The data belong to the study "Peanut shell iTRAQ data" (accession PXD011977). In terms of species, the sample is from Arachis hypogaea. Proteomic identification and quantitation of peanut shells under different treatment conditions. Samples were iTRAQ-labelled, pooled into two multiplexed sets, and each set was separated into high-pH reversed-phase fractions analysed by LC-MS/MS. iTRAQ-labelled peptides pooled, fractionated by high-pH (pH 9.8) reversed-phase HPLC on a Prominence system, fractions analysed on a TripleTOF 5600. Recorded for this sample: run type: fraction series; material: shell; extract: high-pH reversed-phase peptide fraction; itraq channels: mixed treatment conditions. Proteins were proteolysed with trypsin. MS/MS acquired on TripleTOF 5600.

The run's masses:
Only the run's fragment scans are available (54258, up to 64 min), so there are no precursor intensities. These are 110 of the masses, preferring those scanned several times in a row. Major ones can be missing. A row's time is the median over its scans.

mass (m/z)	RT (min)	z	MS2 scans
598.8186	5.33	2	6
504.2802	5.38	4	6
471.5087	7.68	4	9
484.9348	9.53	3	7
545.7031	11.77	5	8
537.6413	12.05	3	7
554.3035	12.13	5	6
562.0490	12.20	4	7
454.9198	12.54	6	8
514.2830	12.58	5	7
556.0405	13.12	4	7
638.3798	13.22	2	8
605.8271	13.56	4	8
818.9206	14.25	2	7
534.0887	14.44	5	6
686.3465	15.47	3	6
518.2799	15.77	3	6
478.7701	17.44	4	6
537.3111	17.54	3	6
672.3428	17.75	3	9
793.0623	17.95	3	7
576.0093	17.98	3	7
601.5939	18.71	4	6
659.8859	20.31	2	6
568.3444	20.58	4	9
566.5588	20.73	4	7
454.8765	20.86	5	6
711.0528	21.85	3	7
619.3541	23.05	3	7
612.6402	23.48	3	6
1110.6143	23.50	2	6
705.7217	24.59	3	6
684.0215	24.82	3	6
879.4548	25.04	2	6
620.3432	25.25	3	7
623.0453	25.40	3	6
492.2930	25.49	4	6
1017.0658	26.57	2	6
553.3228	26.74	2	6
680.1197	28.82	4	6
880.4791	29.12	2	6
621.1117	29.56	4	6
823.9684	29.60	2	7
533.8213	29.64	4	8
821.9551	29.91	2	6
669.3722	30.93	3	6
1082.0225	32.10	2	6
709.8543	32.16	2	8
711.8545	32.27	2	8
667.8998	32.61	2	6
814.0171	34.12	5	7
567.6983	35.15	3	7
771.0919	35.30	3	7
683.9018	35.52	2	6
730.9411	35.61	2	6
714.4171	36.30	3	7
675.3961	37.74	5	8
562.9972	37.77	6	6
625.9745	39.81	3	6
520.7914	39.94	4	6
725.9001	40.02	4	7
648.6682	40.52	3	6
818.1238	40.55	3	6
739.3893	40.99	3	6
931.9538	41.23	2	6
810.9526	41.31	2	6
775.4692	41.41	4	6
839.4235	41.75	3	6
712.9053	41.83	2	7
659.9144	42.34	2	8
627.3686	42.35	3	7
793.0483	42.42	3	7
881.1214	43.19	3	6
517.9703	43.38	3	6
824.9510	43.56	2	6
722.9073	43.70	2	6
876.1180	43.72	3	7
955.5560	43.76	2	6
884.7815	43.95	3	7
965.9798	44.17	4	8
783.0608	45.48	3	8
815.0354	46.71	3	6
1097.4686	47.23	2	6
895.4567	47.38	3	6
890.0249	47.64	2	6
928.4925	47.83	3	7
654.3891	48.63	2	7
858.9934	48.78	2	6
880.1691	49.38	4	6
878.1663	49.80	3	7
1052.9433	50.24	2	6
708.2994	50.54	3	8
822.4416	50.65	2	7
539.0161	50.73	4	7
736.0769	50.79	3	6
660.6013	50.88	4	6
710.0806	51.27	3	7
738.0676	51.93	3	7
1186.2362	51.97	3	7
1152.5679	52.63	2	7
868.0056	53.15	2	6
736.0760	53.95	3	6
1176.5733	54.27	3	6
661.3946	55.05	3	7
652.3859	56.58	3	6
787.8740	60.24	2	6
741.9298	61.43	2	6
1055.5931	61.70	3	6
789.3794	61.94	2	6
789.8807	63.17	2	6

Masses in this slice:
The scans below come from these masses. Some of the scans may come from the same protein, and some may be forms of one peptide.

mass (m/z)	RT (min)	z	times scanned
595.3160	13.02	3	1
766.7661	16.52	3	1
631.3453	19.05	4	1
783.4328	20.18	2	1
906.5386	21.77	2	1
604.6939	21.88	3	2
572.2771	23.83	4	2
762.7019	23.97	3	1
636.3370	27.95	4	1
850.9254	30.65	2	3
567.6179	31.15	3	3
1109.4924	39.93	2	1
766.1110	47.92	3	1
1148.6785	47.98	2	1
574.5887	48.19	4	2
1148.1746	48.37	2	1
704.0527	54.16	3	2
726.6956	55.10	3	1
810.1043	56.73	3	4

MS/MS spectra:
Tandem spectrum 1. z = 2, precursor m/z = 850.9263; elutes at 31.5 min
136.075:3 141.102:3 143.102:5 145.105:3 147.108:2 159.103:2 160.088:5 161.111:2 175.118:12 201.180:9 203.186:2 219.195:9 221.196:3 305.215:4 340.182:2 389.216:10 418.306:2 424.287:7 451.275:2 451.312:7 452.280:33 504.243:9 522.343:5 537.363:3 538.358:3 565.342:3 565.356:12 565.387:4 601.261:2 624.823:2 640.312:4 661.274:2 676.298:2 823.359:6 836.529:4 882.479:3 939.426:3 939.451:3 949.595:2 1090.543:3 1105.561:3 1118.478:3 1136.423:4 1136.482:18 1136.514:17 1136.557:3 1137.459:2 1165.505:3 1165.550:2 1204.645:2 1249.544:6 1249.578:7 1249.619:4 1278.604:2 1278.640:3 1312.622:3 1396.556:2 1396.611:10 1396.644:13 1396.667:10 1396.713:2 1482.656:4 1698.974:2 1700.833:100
Sequences that fit:
- [iTRAQ8plex]-FLPSEFGN[Deamidated]DVDR | very likely, 95%
From: NmrA-like domain-containing protein (Ahy_A07g036280, A0A445CFR2)
Peak identities: 175.118 (y1); 389.216 (y3); 504.243 (y4); 676.298 (y6); 823.359 (y7); 1136.482 (y10); 1249.578 (y11); 452.280 (b1); 565.356 (b2); 1312.622 (b9); 601.261 (y5-H2O); 1118.478 (y10-H2O); 424.287 (a1); 537.363 (a2); 1700.833 (precursor); 305.215 (intact tag)

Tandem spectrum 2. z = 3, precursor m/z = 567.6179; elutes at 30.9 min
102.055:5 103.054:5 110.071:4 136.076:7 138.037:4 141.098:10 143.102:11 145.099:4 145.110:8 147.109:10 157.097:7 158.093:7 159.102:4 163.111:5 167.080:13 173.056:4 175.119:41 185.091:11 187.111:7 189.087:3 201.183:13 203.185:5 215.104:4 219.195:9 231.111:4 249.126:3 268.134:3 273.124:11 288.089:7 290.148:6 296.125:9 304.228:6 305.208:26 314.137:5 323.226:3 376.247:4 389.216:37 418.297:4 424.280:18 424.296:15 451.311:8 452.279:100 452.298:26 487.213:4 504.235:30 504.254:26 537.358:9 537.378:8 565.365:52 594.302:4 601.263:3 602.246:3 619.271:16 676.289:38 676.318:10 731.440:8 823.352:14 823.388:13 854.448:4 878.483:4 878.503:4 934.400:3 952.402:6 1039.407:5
The same neutral mass as scan 1, in a different charge state. The peaks in common include that scan's b1, b2, y1, y3, y4, y6 and y7.
Sequences that fit:
- [iTRAQ8plex]-FLPSEFGN[Deamidated]DVDR | near certain, 99%
From: NmrA-like domain-containing protein (Ahy_A07g036280, A0A445CFR2)
Peak identities: 175.119 (y1); 290.148 (y2); 389.216 (y3); 504.235 (y4); 619.271 (y5); 676.289 (y6); 823.352 (y7); 952.402 (y8); 452.279 (b1); 565.365 (b2); 878.483 (b5); 158.093 (y1-NH3); 273.124 (y2-NH3); 487.213 (y4-NH3); 601.263 (y5-H2O); 602.246 (y5-NH3); 934.400 (y8-H2O); 731.440 (b4-H2O); 424.280 (a1); 537.378 (a2); 157.097 (internal PS-CO); 167.080 (internal PS-H2O); 173.056 (internal GN[Deamidated]); 185.091 (internal PS); 215.104 (internal DV); 296.125 (internal PSE-H2O); 314.137 (internal PSE); 102.055 (Imm-E)

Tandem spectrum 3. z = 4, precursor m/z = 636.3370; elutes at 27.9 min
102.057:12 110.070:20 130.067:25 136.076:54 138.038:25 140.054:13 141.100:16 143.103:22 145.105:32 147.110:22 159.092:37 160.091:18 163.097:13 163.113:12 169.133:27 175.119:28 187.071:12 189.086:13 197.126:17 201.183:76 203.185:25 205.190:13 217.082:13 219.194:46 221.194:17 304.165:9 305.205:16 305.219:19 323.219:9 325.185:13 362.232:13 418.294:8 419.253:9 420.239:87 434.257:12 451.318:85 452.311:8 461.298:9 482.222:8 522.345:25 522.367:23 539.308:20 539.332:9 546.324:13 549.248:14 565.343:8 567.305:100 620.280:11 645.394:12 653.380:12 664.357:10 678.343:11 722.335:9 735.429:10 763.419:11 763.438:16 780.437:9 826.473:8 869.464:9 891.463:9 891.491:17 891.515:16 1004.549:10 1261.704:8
Sequences that fit:
- [iTRAQ8plex]-DFPVQLQEPVSESEMAK[iTRAQ8plex] | near certain, 99%
From: Exonuclease domain-containing protein (Ahy_A01g003475, A0A445ET00)
Peak identities: 451.318 (y1); 522.345 (y2); 869.464 (y5); 420.239 (b1); 567.305 (b2); 664.357 (b3); 763.438 (b4); 891.491 (b5); 539.308 (a2); 735.429 (a4); 325.185 (internal PVQ)

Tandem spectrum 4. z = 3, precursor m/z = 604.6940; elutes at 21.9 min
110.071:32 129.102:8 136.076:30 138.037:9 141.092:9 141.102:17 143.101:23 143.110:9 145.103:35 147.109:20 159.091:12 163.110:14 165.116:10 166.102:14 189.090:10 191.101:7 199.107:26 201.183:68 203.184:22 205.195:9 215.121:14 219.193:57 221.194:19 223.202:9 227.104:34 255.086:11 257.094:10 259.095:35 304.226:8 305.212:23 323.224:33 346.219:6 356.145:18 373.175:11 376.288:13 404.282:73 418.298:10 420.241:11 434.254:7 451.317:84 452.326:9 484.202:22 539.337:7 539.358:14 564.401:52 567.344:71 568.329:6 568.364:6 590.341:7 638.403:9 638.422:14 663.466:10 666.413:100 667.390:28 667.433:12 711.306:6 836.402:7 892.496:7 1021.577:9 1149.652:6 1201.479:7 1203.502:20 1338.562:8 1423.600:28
Sequences that fit:
- [iTRAQ8plex]-VYVPEEQVLK[iTRAQ8plex] | near certain, 99%
From: NmrA-like domain-containing protein (Ahy_A07g036280, A0A445CFR2)
Peak identities: 451.317 (y1); 564.401 (y2); 663.466 (y3); 404.282 (b1); 567.344 (b2); 666.413 (b3); 892.496 (b5); 376.288 (a1); 539.358 (a2); 638.422 (a3); 356.145 (internal PEE); 484.202 (internal PEEQ); 136.076 (Imm-Y); 305.212 (intact tag)

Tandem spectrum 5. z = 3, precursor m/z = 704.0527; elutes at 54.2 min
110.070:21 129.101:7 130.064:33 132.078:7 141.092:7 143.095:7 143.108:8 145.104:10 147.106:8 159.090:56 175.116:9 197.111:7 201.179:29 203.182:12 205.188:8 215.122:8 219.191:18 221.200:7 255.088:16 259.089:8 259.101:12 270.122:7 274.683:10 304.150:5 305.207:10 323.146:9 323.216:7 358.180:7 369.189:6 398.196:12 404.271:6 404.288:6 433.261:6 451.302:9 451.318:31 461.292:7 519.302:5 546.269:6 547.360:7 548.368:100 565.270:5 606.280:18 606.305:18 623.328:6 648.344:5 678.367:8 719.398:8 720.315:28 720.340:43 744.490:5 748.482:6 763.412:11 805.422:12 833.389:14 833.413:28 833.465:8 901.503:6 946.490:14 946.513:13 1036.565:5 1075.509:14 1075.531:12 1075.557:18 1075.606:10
Sequences that fit:
- [iTRAQ8plex]-VNPEAGFGSSNTPPK[iTRAQ8plex] | long shot, 35%
- something unlisted | likely, 65%
From: Uncharacterized protein (Ahy_B06g082267, A0A444YNB2), if the peptide is right
Peak identities: 451.318 (y1); 548.368 (y2); 323.216 (y3++); 648.344 (y10++); 404.288 (b1)

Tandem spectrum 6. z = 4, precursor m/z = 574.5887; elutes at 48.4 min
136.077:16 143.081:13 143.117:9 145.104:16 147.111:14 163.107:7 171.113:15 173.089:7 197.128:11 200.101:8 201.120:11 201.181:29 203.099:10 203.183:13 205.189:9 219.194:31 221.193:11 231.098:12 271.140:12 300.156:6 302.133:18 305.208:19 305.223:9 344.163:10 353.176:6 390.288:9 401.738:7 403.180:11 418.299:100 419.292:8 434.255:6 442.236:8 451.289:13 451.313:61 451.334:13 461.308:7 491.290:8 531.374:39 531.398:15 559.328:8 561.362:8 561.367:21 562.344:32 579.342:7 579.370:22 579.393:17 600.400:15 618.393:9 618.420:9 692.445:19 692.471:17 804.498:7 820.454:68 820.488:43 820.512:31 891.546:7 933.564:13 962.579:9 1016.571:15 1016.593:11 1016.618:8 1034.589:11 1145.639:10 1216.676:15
Sequences that fit:
- [iTRAQ8plex]-LLSSDLTEAVAAQLQK[iTRAQ8plex] | near certain, 99%
From: Delta(3,5)-Delta(2,4)-dienoyl-CoA isomerase (Ahy_A09g041696, A0A445BDI0)
Peak identities: 451.313 (y1); 579.370 (y2); 692.445 (y3); 820.512 (y4); 891.546 (y5); 962.579 (y6); 418.299 (b1); 531.374 (b2); 820.454 (b5); 933.564 (b6); 1034.589 (b7); 561.362 (y2-H2O); 562.344 (y2-NH3); 600.400 (b3-H2O); 1016.593 (b7-H2O); 1145.639 (b8-H2O); 1216.676 (b9-H2O); 302.133 (internal TEA); 403.180 (internal LSSD); 305.208 (intact tag)

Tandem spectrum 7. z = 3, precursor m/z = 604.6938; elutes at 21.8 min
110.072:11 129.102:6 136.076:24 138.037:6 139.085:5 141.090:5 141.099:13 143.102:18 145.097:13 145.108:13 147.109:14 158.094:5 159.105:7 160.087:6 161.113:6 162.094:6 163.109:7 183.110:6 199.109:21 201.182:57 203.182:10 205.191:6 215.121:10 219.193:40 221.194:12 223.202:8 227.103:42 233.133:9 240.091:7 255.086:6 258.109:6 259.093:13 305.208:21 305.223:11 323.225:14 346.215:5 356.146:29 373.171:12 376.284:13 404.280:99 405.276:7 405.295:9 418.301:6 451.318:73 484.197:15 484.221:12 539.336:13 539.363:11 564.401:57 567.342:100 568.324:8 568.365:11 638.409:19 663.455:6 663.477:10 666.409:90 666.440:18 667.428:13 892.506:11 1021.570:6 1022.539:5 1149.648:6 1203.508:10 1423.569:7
Same precursor as scan 4 and at about the same time. The peaks in common include scan 4's b1, b2, b3, b5, y1, y2 and y3.
Sequences that fit:
- [iTRAQ8plex]-VYVPEEQVLK[iTRAQ8plex] | near certain, 99%
From: NmrA-like domain-containing protein (Ahy_A07g036280, A0A445CFR2)
Peak identities: 451.318 (y1); 564.401 (y2); 663.477 (y3); 404.280 (b1); 567.342 (b2); 666.409 (b3); 892.506 (b5); 376.284 (a1); 638.409 (a3); 199.109 (internal PE-CO); 227.103 (internal PE); 258.109 (internal EQ); 259.093 (internal EE); 356.146 (internal PEE); 136.076 (Imm-Y)

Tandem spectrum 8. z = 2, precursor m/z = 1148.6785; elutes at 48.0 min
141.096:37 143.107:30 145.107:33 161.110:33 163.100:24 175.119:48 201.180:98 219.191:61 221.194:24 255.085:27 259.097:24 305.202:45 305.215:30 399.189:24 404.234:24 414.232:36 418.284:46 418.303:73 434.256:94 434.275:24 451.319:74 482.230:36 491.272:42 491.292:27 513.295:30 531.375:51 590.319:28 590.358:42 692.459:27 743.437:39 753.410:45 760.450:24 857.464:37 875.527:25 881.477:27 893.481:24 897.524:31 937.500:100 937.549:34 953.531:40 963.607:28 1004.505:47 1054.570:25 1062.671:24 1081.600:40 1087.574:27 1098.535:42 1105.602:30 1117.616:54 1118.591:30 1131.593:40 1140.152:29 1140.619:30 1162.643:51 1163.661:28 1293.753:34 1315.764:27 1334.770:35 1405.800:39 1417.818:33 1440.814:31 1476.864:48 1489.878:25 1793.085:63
Sequences that fit:
- [iTRAQ8plex]-LLSSDLTEAVAAQLQK[iTRAQ8plex] with an M+1 precursor | long shot, 25%
- [iTRAQ8plex]-LLSTTAAAASVPRPASLLPR | long shot, 15%
- something unlisted | toss-up, 60%
Another sequence also explains some of the peaks.
From: Delta(3,5)-Delta(2,4)-dienoyl-CoA isomerase (Ahy_A09g041696, A0A445BDI0), if the peptide is right
Peak identities, assuming the first: 451.319 (y1); 692.459 (y3); 418.303 (b1); 531.375 (b2); 1163.661 (b8); 1315.764 (b10-H2O); 305.215 (intact tag)

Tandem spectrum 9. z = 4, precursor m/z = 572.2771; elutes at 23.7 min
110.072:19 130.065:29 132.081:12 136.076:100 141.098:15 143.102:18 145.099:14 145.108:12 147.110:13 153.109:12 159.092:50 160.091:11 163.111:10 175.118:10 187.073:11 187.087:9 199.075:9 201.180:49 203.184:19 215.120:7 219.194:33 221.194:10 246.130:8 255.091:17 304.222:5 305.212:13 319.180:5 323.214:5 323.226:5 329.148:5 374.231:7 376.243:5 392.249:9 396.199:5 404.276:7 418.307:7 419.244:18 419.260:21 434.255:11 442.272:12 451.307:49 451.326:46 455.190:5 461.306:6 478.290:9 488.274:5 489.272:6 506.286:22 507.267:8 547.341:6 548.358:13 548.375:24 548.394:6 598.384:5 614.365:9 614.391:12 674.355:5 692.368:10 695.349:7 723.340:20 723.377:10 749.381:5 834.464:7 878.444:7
Sequences that fit:
- [iTRAQ8plex]-NSWGESWGEDGYYK[iTRAQ8plex] | near certain, 99%
From: Cysteine proteinase (Ahy_B06g079858, A0A444YGD5)
Peak identities: 451.326 (y1); 614.391 (y2); 834.464 (y4); 419.260 (b1); 506.286 (b2); 692.368 (b3); 749.381 (b4); 878.444 (b5); 488.274 (b2-H2O); 489.272 (b2-NH3); 674.355 (b3-H2O); 478.290 (a2); 136.076 (Imm-Y); 159.092 (Imm-W); 305.212 (intact tag)

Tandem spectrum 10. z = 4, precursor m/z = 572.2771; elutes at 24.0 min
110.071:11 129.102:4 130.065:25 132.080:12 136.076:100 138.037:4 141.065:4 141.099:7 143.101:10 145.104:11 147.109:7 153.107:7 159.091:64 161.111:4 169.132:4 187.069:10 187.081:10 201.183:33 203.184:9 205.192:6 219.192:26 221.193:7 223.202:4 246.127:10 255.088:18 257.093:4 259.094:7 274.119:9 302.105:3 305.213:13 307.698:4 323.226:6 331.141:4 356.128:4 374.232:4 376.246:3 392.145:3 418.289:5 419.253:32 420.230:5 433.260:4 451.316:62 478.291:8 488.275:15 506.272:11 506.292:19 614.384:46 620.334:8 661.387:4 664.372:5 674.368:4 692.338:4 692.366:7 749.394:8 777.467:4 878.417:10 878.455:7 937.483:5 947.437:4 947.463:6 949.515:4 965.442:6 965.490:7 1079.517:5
The same precursor as scan 9 and at about the same time. Shared peaks include scan 9's b1, b2, b3, b4, y1 and y2.
Sequences that fit:
- [iTRAQ8plex]-NSWGESWGEDGYYK[iTRAQ8plex] | near certain, 99%
From: Cysteine proteinase (Ahy_B06g079858, A0A444YGD5)
Peak identities: 451.316 (y1); 614.384 (y2); 307.698 (y2++); 419.253 (b1); 506.292 (b2); 692.366 (b3); 749.394 (b4); 878.417 (b5); 488.275 (b2-H2O); 674.368 (b3-H2O); 947.463 (b6-H2O); 478.291 (a2); 664.372 (a3); 274.119 (internal SW); 331.141 (internal SWG); 136.076 (Imm-Y); 159.091 (Imm-W); 305.213 (intact tag)

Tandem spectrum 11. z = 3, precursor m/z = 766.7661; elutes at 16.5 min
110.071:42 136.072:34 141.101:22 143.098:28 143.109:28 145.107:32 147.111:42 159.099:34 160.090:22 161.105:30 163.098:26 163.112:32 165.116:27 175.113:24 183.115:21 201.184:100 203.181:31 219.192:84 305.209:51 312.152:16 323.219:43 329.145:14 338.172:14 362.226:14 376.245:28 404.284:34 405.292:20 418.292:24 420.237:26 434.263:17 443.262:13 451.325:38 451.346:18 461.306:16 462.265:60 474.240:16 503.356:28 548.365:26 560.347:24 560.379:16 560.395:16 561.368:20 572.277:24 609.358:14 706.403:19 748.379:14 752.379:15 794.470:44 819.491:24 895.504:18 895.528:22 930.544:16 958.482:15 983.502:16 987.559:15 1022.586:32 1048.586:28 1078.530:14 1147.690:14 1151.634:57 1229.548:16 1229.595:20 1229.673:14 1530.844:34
Sequences that fit:
- [iTRAQ8plex]-EASALFVEAHFLEVK[iTRAQ8plex] | very likely, 90%
From: Uncharacterized protein (Ahy_A09g046455, A0A445BPW3)
Peak identities: 451.325 (y1); 1147.690 (y7); 434.263 (b1); 1022.586 (b7); 1151.634 (b8); 110.071 (Imm-H)

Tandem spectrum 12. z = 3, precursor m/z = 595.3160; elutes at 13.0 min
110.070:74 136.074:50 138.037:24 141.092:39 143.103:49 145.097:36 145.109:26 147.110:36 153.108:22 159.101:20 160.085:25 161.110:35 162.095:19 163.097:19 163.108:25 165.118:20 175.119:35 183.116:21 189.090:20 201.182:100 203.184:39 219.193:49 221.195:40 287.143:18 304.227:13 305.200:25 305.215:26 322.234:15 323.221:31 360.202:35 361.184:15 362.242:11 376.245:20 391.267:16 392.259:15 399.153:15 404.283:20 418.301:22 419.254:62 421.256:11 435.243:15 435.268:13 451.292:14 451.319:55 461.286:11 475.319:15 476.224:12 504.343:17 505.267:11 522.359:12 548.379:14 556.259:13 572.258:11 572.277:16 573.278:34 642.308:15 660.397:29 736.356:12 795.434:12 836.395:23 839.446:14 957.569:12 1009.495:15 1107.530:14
Sequences that fit: not identified

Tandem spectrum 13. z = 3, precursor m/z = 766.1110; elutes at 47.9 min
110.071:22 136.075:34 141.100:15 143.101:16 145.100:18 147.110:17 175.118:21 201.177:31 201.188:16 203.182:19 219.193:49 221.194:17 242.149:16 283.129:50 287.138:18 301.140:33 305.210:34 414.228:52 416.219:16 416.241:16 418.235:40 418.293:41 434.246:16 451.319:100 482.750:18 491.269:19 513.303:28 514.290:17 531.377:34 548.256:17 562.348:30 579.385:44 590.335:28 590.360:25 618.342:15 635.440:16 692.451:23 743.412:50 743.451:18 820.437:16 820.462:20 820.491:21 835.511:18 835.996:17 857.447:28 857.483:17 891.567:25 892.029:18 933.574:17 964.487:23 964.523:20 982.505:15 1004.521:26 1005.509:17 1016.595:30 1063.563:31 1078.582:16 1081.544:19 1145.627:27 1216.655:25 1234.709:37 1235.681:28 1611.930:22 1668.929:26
Sequences that fit:
- [iTRAQ8plex]-LLSSDLTEAVAAQ[Deamidated]LQK[iTRAQ8plex] | long shot, 35%
- [iTRAQ8plex]-LLSSDLTEAVAAQLQK[iTRAQ8plex] with an M+1 precursor | long shot, 25%
- something unlisted | toss-up, 40%
The 1 Da shift has two readings: isotope or deamidation.
From: Delta(3,5)-Delta(2,4)-dienoyl-CoA isomerase (Ahy_A09g041696, A0A445BDI0), if the peptide is right
Peak identities, assuming the first: 451.319 (y1); 579.385 (y2); 692.451 (y3); 418.293 (b1); 531.377 (b2); 820.462 (b5); 933.574 (b6); 562.348 (y2-NH3); 1016.595 (b7-H2O); 1145.627 (b8-H2O); 1216.655 (b9-H2O); 242.149 (internal AVA); 305.210 (intact tag)

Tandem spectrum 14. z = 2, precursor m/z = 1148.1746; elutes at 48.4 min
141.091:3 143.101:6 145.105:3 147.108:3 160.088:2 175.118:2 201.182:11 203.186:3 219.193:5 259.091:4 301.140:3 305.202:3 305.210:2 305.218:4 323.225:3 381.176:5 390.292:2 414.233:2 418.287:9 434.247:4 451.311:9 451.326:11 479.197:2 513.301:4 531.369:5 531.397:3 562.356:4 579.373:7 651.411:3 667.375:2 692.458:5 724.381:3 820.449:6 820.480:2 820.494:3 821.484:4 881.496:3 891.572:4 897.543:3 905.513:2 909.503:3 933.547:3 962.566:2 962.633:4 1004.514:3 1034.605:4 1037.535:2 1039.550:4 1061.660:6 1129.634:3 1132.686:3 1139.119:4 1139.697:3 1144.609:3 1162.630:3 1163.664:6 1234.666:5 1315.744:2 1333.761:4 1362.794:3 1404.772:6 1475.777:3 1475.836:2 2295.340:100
The same neutral mass as scan 6, at another charge and at about the same time. The peaks in common include scan 6's b6, b7, y1, y2 and y3.
Sequences that fit:
- [iTRAQ8plex]-LLSSDLTEAVAAQLQK[iTRAQ8plex] | near certain, 99%
From: Delta(3,5)-Delta(2,4)-dienoyl-CoA isomerase (Ahy_A09g041696, A0A445BDI0)
Peak identities: 451.311 (y1); 579.373 (y2); 692.458 (y3); 891.572 (y5); 1061.660 (y7); 1132.686 (y8); 1362.794 (y10); 820.480 (b5); 933.547 (b6); 1034.605 (b7); 1163.664 (b8); 1234.666 (b9); 1333.761 (b10); 1404.772 (b11); 1475.836 (b12); 562.356 (y2-NH3); 1315.744 (b10-H2O); 2295.340 (precursor); 305.210 (intact tag)

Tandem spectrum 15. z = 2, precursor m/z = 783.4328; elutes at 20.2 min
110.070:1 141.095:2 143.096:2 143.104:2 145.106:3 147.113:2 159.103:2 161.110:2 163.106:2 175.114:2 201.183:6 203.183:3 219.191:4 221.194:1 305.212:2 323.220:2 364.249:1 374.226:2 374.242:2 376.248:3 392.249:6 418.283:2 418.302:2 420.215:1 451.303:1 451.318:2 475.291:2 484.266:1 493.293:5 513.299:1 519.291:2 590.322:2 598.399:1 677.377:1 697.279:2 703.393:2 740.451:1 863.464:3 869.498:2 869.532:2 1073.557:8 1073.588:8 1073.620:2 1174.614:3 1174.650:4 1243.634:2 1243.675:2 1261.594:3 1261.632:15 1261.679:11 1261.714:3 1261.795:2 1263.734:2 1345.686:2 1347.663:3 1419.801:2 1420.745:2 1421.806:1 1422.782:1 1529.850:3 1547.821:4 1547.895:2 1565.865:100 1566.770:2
Sequences that fit:
- [iTRAQ8plex]-STPSWLAVSASR | very likely, 90%
From: Survival protein SurE-like phosphatase/nucleotidase domain-containing protein (Ahy_B08g094366, A0A444Y8Y9)
Peak identities: 420.215 (y4); 519.291 (y5); 590.322 (y6); 1073.588 (y10); 1174.614 (y11); 392.249 (b1); 493.293 (b2); 677.377 (b4); 863.464 (b5); 475.291 (b2-H2O); 364.249 (a1); 1565.865 (precursor); 305.212 (intact tag)

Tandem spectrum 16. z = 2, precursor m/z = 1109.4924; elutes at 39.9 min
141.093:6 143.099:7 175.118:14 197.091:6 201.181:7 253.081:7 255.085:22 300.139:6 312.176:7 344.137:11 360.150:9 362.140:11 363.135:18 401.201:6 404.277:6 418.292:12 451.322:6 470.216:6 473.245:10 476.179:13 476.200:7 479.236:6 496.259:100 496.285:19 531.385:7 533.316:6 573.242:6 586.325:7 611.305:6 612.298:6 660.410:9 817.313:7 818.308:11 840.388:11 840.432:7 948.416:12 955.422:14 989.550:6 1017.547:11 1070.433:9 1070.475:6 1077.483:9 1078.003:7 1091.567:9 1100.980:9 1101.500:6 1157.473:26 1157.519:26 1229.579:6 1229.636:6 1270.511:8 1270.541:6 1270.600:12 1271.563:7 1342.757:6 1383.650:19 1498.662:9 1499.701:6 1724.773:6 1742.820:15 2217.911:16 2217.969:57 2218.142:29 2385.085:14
Sequences that fit:
- [Acetyl]-ATM[Oxidation]NPFDLLSDDTQDPSHR | near certain, 99%
From: Hyaluronan/mRNA-binding protein domain-containing protein (Ahy_B09g099458, A0A444XTS4)
Peak identities: 175.118 (y1); 312.176 (y2); 496.259 (y4); 840.388 (y7); 955.422 (y8); 1070.433 (y9); 1157.473 (y10); 1270.541 (y11); 1383.650 (y12); 1498.662 (y13); 1742.820 (y15); 362.140 (b3); 476.179 (b4); 573.242 (b5); 948.416 (b8); 479.236 (y4-NH3); 1724.773 (y15-H2O); 197.091 (b2-H2O); 817.313 (b7-H2O); 818.308 (b7-NH3); 1077.483 (precursor-CH4SO++); 1100.980 (precursor-NH3++); 2217.969 (precursor); 586.325 (internal PFDLL)

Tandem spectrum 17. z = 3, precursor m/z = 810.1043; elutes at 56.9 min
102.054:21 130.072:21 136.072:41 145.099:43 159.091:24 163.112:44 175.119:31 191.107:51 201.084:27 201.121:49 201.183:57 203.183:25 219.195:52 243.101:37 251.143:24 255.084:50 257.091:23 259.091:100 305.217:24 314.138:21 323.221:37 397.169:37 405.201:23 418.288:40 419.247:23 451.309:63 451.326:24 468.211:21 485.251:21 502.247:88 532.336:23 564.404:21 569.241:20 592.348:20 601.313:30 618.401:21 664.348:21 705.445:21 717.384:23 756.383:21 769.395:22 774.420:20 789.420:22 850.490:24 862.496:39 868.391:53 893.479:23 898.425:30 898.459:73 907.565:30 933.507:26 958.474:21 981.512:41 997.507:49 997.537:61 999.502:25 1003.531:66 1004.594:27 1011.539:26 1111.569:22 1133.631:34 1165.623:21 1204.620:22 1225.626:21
Sequences that fit: no peptide assigned

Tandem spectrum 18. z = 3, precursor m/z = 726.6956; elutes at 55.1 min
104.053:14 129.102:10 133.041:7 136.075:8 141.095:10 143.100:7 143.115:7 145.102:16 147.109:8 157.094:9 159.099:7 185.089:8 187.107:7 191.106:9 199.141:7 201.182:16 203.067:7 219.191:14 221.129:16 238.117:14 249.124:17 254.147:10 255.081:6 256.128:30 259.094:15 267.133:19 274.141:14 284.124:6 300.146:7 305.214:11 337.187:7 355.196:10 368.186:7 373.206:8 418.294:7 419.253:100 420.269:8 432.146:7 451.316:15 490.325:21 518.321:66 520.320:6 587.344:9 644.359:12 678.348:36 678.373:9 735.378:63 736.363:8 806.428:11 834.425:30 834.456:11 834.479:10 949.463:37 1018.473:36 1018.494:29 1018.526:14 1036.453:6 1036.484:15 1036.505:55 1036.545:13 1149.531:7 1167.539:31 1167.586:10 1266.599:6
Sequences that fit:
- [iTRAQ8plex]-NVC[Carbamidomethyl]GVDSMVSSVVATTFT | near certain, 99%
From: Cysteine proteinase (Ahy_B06g079858, A0A444YGD5)
Peak identities: 267.133 (y2); 368.186 (y3); 419.253 (b1); 518.321 (b2); 678.348 (b3); 735.378 (b4); 834.456 (b5); 949.463 (b6); 1036.505 (b7); 1167.539 (b8); 1266.599 (b9); 249.124 (y2-H2O); 1018.494 (b7-H2O); 1149.531 (b8-H2O); 490.325 (a2); 187.107 (internal VS); 199.141 (internal VV); 203.067 (internal DS); 373.206 (internal VSSV); 104.053 (Imm-M); 133.041 (Imm-C(cam)); 305.214 (intact tag)

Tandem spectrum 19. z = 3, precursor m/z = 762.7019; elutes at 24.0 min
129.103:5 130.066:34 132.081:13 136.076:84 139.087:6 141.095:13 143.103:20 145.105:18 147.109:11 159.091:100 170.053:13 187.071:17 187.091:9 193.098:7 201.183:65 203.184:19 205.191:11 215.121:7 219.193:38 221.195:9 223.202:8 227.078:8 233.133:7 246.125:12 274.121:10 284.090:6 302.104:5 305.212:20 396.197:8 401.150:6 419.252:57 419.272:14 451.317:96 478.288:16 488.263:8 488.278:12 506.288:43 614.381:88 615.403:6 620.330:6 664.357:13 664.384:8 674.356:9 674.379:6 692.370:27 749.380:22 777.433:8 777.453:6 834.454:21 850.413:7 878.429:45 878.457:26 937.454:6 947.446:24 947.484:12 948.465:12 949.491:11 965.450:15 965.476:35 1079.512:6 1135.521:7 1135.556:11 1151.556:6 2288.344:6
The same neutral mass as scan 9, at another charge and at about the same time. Recurring here: that scan's b1, b2, b3, b4, b5, y1, y2 and y4.
Sequences that fit:
- [iTRAQ8plex]-NSWGESWGEDGYYK[iTRAQ8plex] | near certain, 99%
From: Cysteine proteinase (Ahy_B06g079858, A0A444YGD5)
Peak identities: 451.317 (y1); 614.381 (y2); 777.453 (y3); 834.454 (y4); 949.491 (y5); 1135.556 (y7); 419.252 (b1); 506.288 (b2); 692.370 (b3); 749.380 (b4); 878.429 (b5); 965.476 (b6); 1151.556 (b7); 488.278 (b2-H2O); 674.356 (b3-H2O); 947.446 (b6-H2O); 478.288 (a2); 664.384 (a3); 187.071 (internal GE); 136.076 (Imm-Y); 159.091 (Imm-W); 305.212 (intact tag)

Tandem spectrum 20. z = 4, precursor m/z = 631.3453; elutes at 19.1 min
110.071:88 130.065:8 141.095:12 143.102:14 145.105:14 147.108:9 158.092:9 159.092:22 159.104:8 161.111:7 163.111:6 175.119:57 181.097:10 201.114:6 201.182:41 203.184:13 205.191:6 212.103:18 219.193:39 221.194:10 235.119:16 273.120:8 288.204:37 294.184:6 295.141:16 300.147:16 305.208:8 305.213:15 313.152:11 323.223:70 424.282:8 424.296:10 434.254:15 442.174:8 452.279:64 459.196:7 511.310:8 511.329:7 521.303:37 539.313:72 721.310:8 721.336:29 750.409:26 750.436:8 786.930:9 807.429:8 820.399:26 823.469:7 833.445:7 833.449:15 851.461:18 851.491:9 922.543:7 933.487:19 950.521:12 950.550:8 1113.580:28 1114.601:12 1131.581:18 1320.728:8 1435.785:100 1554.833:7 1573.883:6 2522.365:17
Sequences that fit:
- [iTRAQ8plex]-FSPSWFAAVHAAVPFIAMLR | very likely, 90%
From: Pseudouridine synthase RsuA/RluA-like domain-containing protein (Ahy_A09g041495, A0A445BCZ1)
Peak identities: 175.119 (y1); 288.204 (y2); 750.436 (y6); 452.279 (b1); 539.313 (b2); 158.092 (y1-NH3); 521.303 (b2-H2O); 424.282 (a1); 511.310 (a2); 2522.365 (precursor); 110.071 (Imm-H); 159.092 (Imm-W); 305.213 (intact tag)

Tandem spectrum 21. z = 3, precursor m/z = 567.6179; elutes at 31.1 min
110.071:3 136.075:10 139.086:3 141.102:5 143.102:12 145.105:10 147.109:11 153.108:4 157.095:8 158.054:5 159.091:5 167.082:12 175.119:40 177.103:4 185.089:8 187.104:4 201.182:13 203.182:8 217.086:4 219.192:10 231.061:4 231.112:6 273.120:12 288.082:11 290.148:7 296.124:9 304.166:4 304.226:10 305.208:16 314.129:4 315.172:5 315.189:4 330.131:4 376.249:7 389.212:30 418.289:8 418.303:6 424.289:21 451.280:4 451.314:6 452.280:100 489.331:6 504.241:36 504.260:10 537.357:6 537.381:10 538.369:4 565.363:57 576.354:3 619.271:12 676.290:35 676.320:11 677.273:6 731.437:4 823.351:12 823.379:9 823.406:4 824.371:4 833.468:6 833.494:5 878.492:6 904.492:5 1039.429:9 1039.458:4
Same precursor as scan 2 and at about the same time. Recurring here: that scan's b5, y1, y2, y3, y4, y5, y6 and y7.
Sequences that fit:
- [iTRAQ8plex]-FLPSEFGN[Deamidated]DVDR | near certain, 99%
From: NmrA-like domain-containing protein (Ahy_A07g036280, A0A445CFR2)
Peak identities: 175.119 (y1); 290.148 (y2); 389.212 (y3); 504.241 (y4); 619.271 (y5); 676.290 (y6); 823.351 (y7); 1039.429 (y9); 452.280 (b1); 565.363 (b2); 878.492 (b5); 273.120 (y2-NH3); 330.131 (y6-NH3++); 731.437 (b4-H2O); 424.289 (a1); 231.061 (internal N[Deamidated]D); 288.082 (internal GN[Deamidated]D)

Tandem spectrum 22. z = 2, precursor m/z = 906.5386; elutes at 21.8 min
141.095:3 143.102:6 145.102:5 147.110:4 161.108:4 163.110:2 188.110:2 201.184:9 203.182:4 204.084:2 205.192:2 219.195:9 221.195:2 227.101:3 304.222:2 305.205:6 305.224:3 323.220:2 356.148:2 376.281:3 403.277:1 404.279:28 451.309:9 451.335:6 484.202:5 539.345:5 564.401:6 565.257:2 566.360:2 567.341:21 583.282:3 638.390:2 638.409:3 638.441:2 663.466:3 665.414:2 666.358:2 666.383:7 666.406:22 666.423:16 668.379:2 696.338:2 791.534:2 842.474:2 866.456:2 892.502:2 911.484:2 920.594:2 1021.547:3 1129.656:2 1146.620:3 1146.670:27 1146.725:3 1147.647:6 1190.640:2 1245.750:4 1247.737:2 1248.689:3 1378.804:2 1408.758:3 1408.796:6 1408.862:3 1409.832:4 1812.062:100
The same neutral mass as scan 4, in a different charge state and at about the same time. Shared peaks include scan 4's b1, b2, b3, b5, y1, y2 and y3.
Sequences that fit:
- [iTRAQ8plex]-VYVPEEQVLK[iTRAQ8plex] | near certain, 99%
From: NmrA-like domain-containing protein (Ahy_A07g036280, A0A445CFR2)
Peak identities: 451.309 (y1); 564.401 (y2); 663.466 (y3); 791.534 (y4); 1146.670 (y7); 1245.750 (y8); 1408.796 (y9); 404.279 (b1); 567.341 (b2); 666.406 (b3); 892.502 (b5); 1021.547 (b6); 1248.689 (b8); 1129.656 (y7-NH3); 376.281 (a1); 539.345 (a2); 638.409 (a3); 1812.062 (precursor); 484.202 (internal PEEQ)

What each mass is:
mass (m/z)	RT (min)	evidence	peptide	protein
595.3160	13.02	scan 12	unknown	-
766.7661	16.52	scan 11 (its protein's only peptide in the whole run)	[iTRAQ8plex]-EASALFVEAHFLEVK[iTRAQ8plex]	Uncharacterized protein (A0A445BPW3) (rests on one peptide)
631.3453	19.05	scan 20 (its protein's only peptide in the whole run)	[iTRAQ8plex]-FSPSWFAAVHAAVPFIAMLR	Pseudouridine synthase RsuA/RluA-like domain-containing protein (A0A445BCZ1) (rests on one peptide)
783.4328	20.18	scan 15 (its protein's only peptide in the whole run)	[iTRAQ8plex]-STPSWLAVSASR	Survival protein SurE-like phosphatase/nucleotidase domain-containing protein (A0A444Y8Y9) (rests on one peptide)
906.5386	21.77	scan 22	[iTRAQ8plex]-VYVPEEQVLK[iTRAQ8plex]	NmrA-like domain-containing protein (A0A445CFR2)
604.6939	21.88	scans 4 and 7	[iTRAQ8plex]-VYVPEEQVLK[iTRAQ8plex]	NmrA-like domain-containing protein (A0A445CFR2)
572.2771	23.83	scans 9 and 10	[iTRAQ8plex]-NSWGESWGEDGYYK[iTRAQ8plex]	Cysteine proteinase (A0A444YGD5)
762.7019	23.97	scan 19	[iTRAQ8plex]-NSWGESWGEDGYYK[iTRAQ8plex]	Cysteine proteinase (A0A444YGD5)
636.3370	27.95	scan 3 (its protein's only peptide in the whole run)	[iTRAQ8plex]-DFPVQLQEPVSESEMAK[iTRAQ8plex]	Exonuclease domain-containing protein (A0A445ET00) (rests on one peptide)
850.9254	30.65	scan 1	[iTRAQ8plex]-FLPSEFGN[Deamidated]DVDR	NmrA-like domain-containing protein (A0A445CFR2)
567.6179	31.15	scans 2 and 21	[iTRAQ8plex]-FLPSEFGN[Deamidated]DVDR	NmrA-like domain-containing protein (A0A445CFR2)
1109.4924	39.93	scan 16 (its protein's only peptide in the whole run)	[Acetyl]-ATM[Oxidation]NPFDLLSDDTQDPSHR	Hyaluronan/mRNA-binding protein domain-containing protein (A0A444XTS4) (rests on one peptide)
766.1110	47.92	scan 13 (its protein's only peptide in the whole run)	[iTRAQ8plex]-LLSSDLTEAVAAQ[Deamidated]LQK[iTRAQ8plex] (only a guess)	Delta(3,5)-Delta(2,4)-dienoyl-CoA isomerase (A0A445BDI0), if the peptide is right (rests on one peptide)
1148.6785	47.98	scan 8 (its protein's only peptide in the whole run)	[iTRAQ8plex]-LLSSDLTEAVAAQLQK[iTRAQ8plex] with an M+1 precursor (only a guess)	Delta(3,5)-Delta(2,4)-dienoyl-CoA isomerase (A0A445BDI0), if the peptide is right (rests on one peptide)
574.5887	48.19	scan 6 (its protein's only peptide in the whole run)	[iTRAQ8plex]-LLSSDLTEAVAAQLQK[iTRAQ8plex]	Delta(3,5)-Delta(2,4)-dienoyl-CoA isomerase (A0A445BDI0) (rests on one peptide)
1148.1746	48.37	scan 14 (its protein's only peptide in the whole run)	[iTRAQ8plex]-LLSSDLTEAVAAQLQK[iTRAQ8plex]	Delta(3,5)-Delta(2,4)-dienoyl-CoA isomerase (A0A445BDI0) (rests on one peptide)
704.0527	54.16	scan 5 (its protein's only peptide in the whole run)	[iTRAQ8plex]-VNPEAGFGSSNTPPK[iTRAQ8plex] (only a guess)	Uncharacterized protein (A0A444YNB2), if the peptide is right (rests on one peptide)
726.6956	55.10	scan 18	[iTRAQ8plex]-NVC[Carbamidomethyl]GVDSMVSSVVATTFT	Cysteine proteinase (A0A444YGD5)
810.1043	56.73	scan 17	unknown	-

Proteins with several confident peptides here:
- Scans 1, 2, 4, 7, 21 and 22: 2 peptides of NmrA-like domain-containing protein (Ahy_A07g036280, A0A445CFR2). These scans cover residues 109-120 and 242-251 of its 309 residues.
- Scans 9, 10, 18 and 19: 2 peptides of Cysteine proteinase (Ahy_B06g079858, A0A444YGD5). These scans cover residues 320-333 and 339-356 of its 360 residues.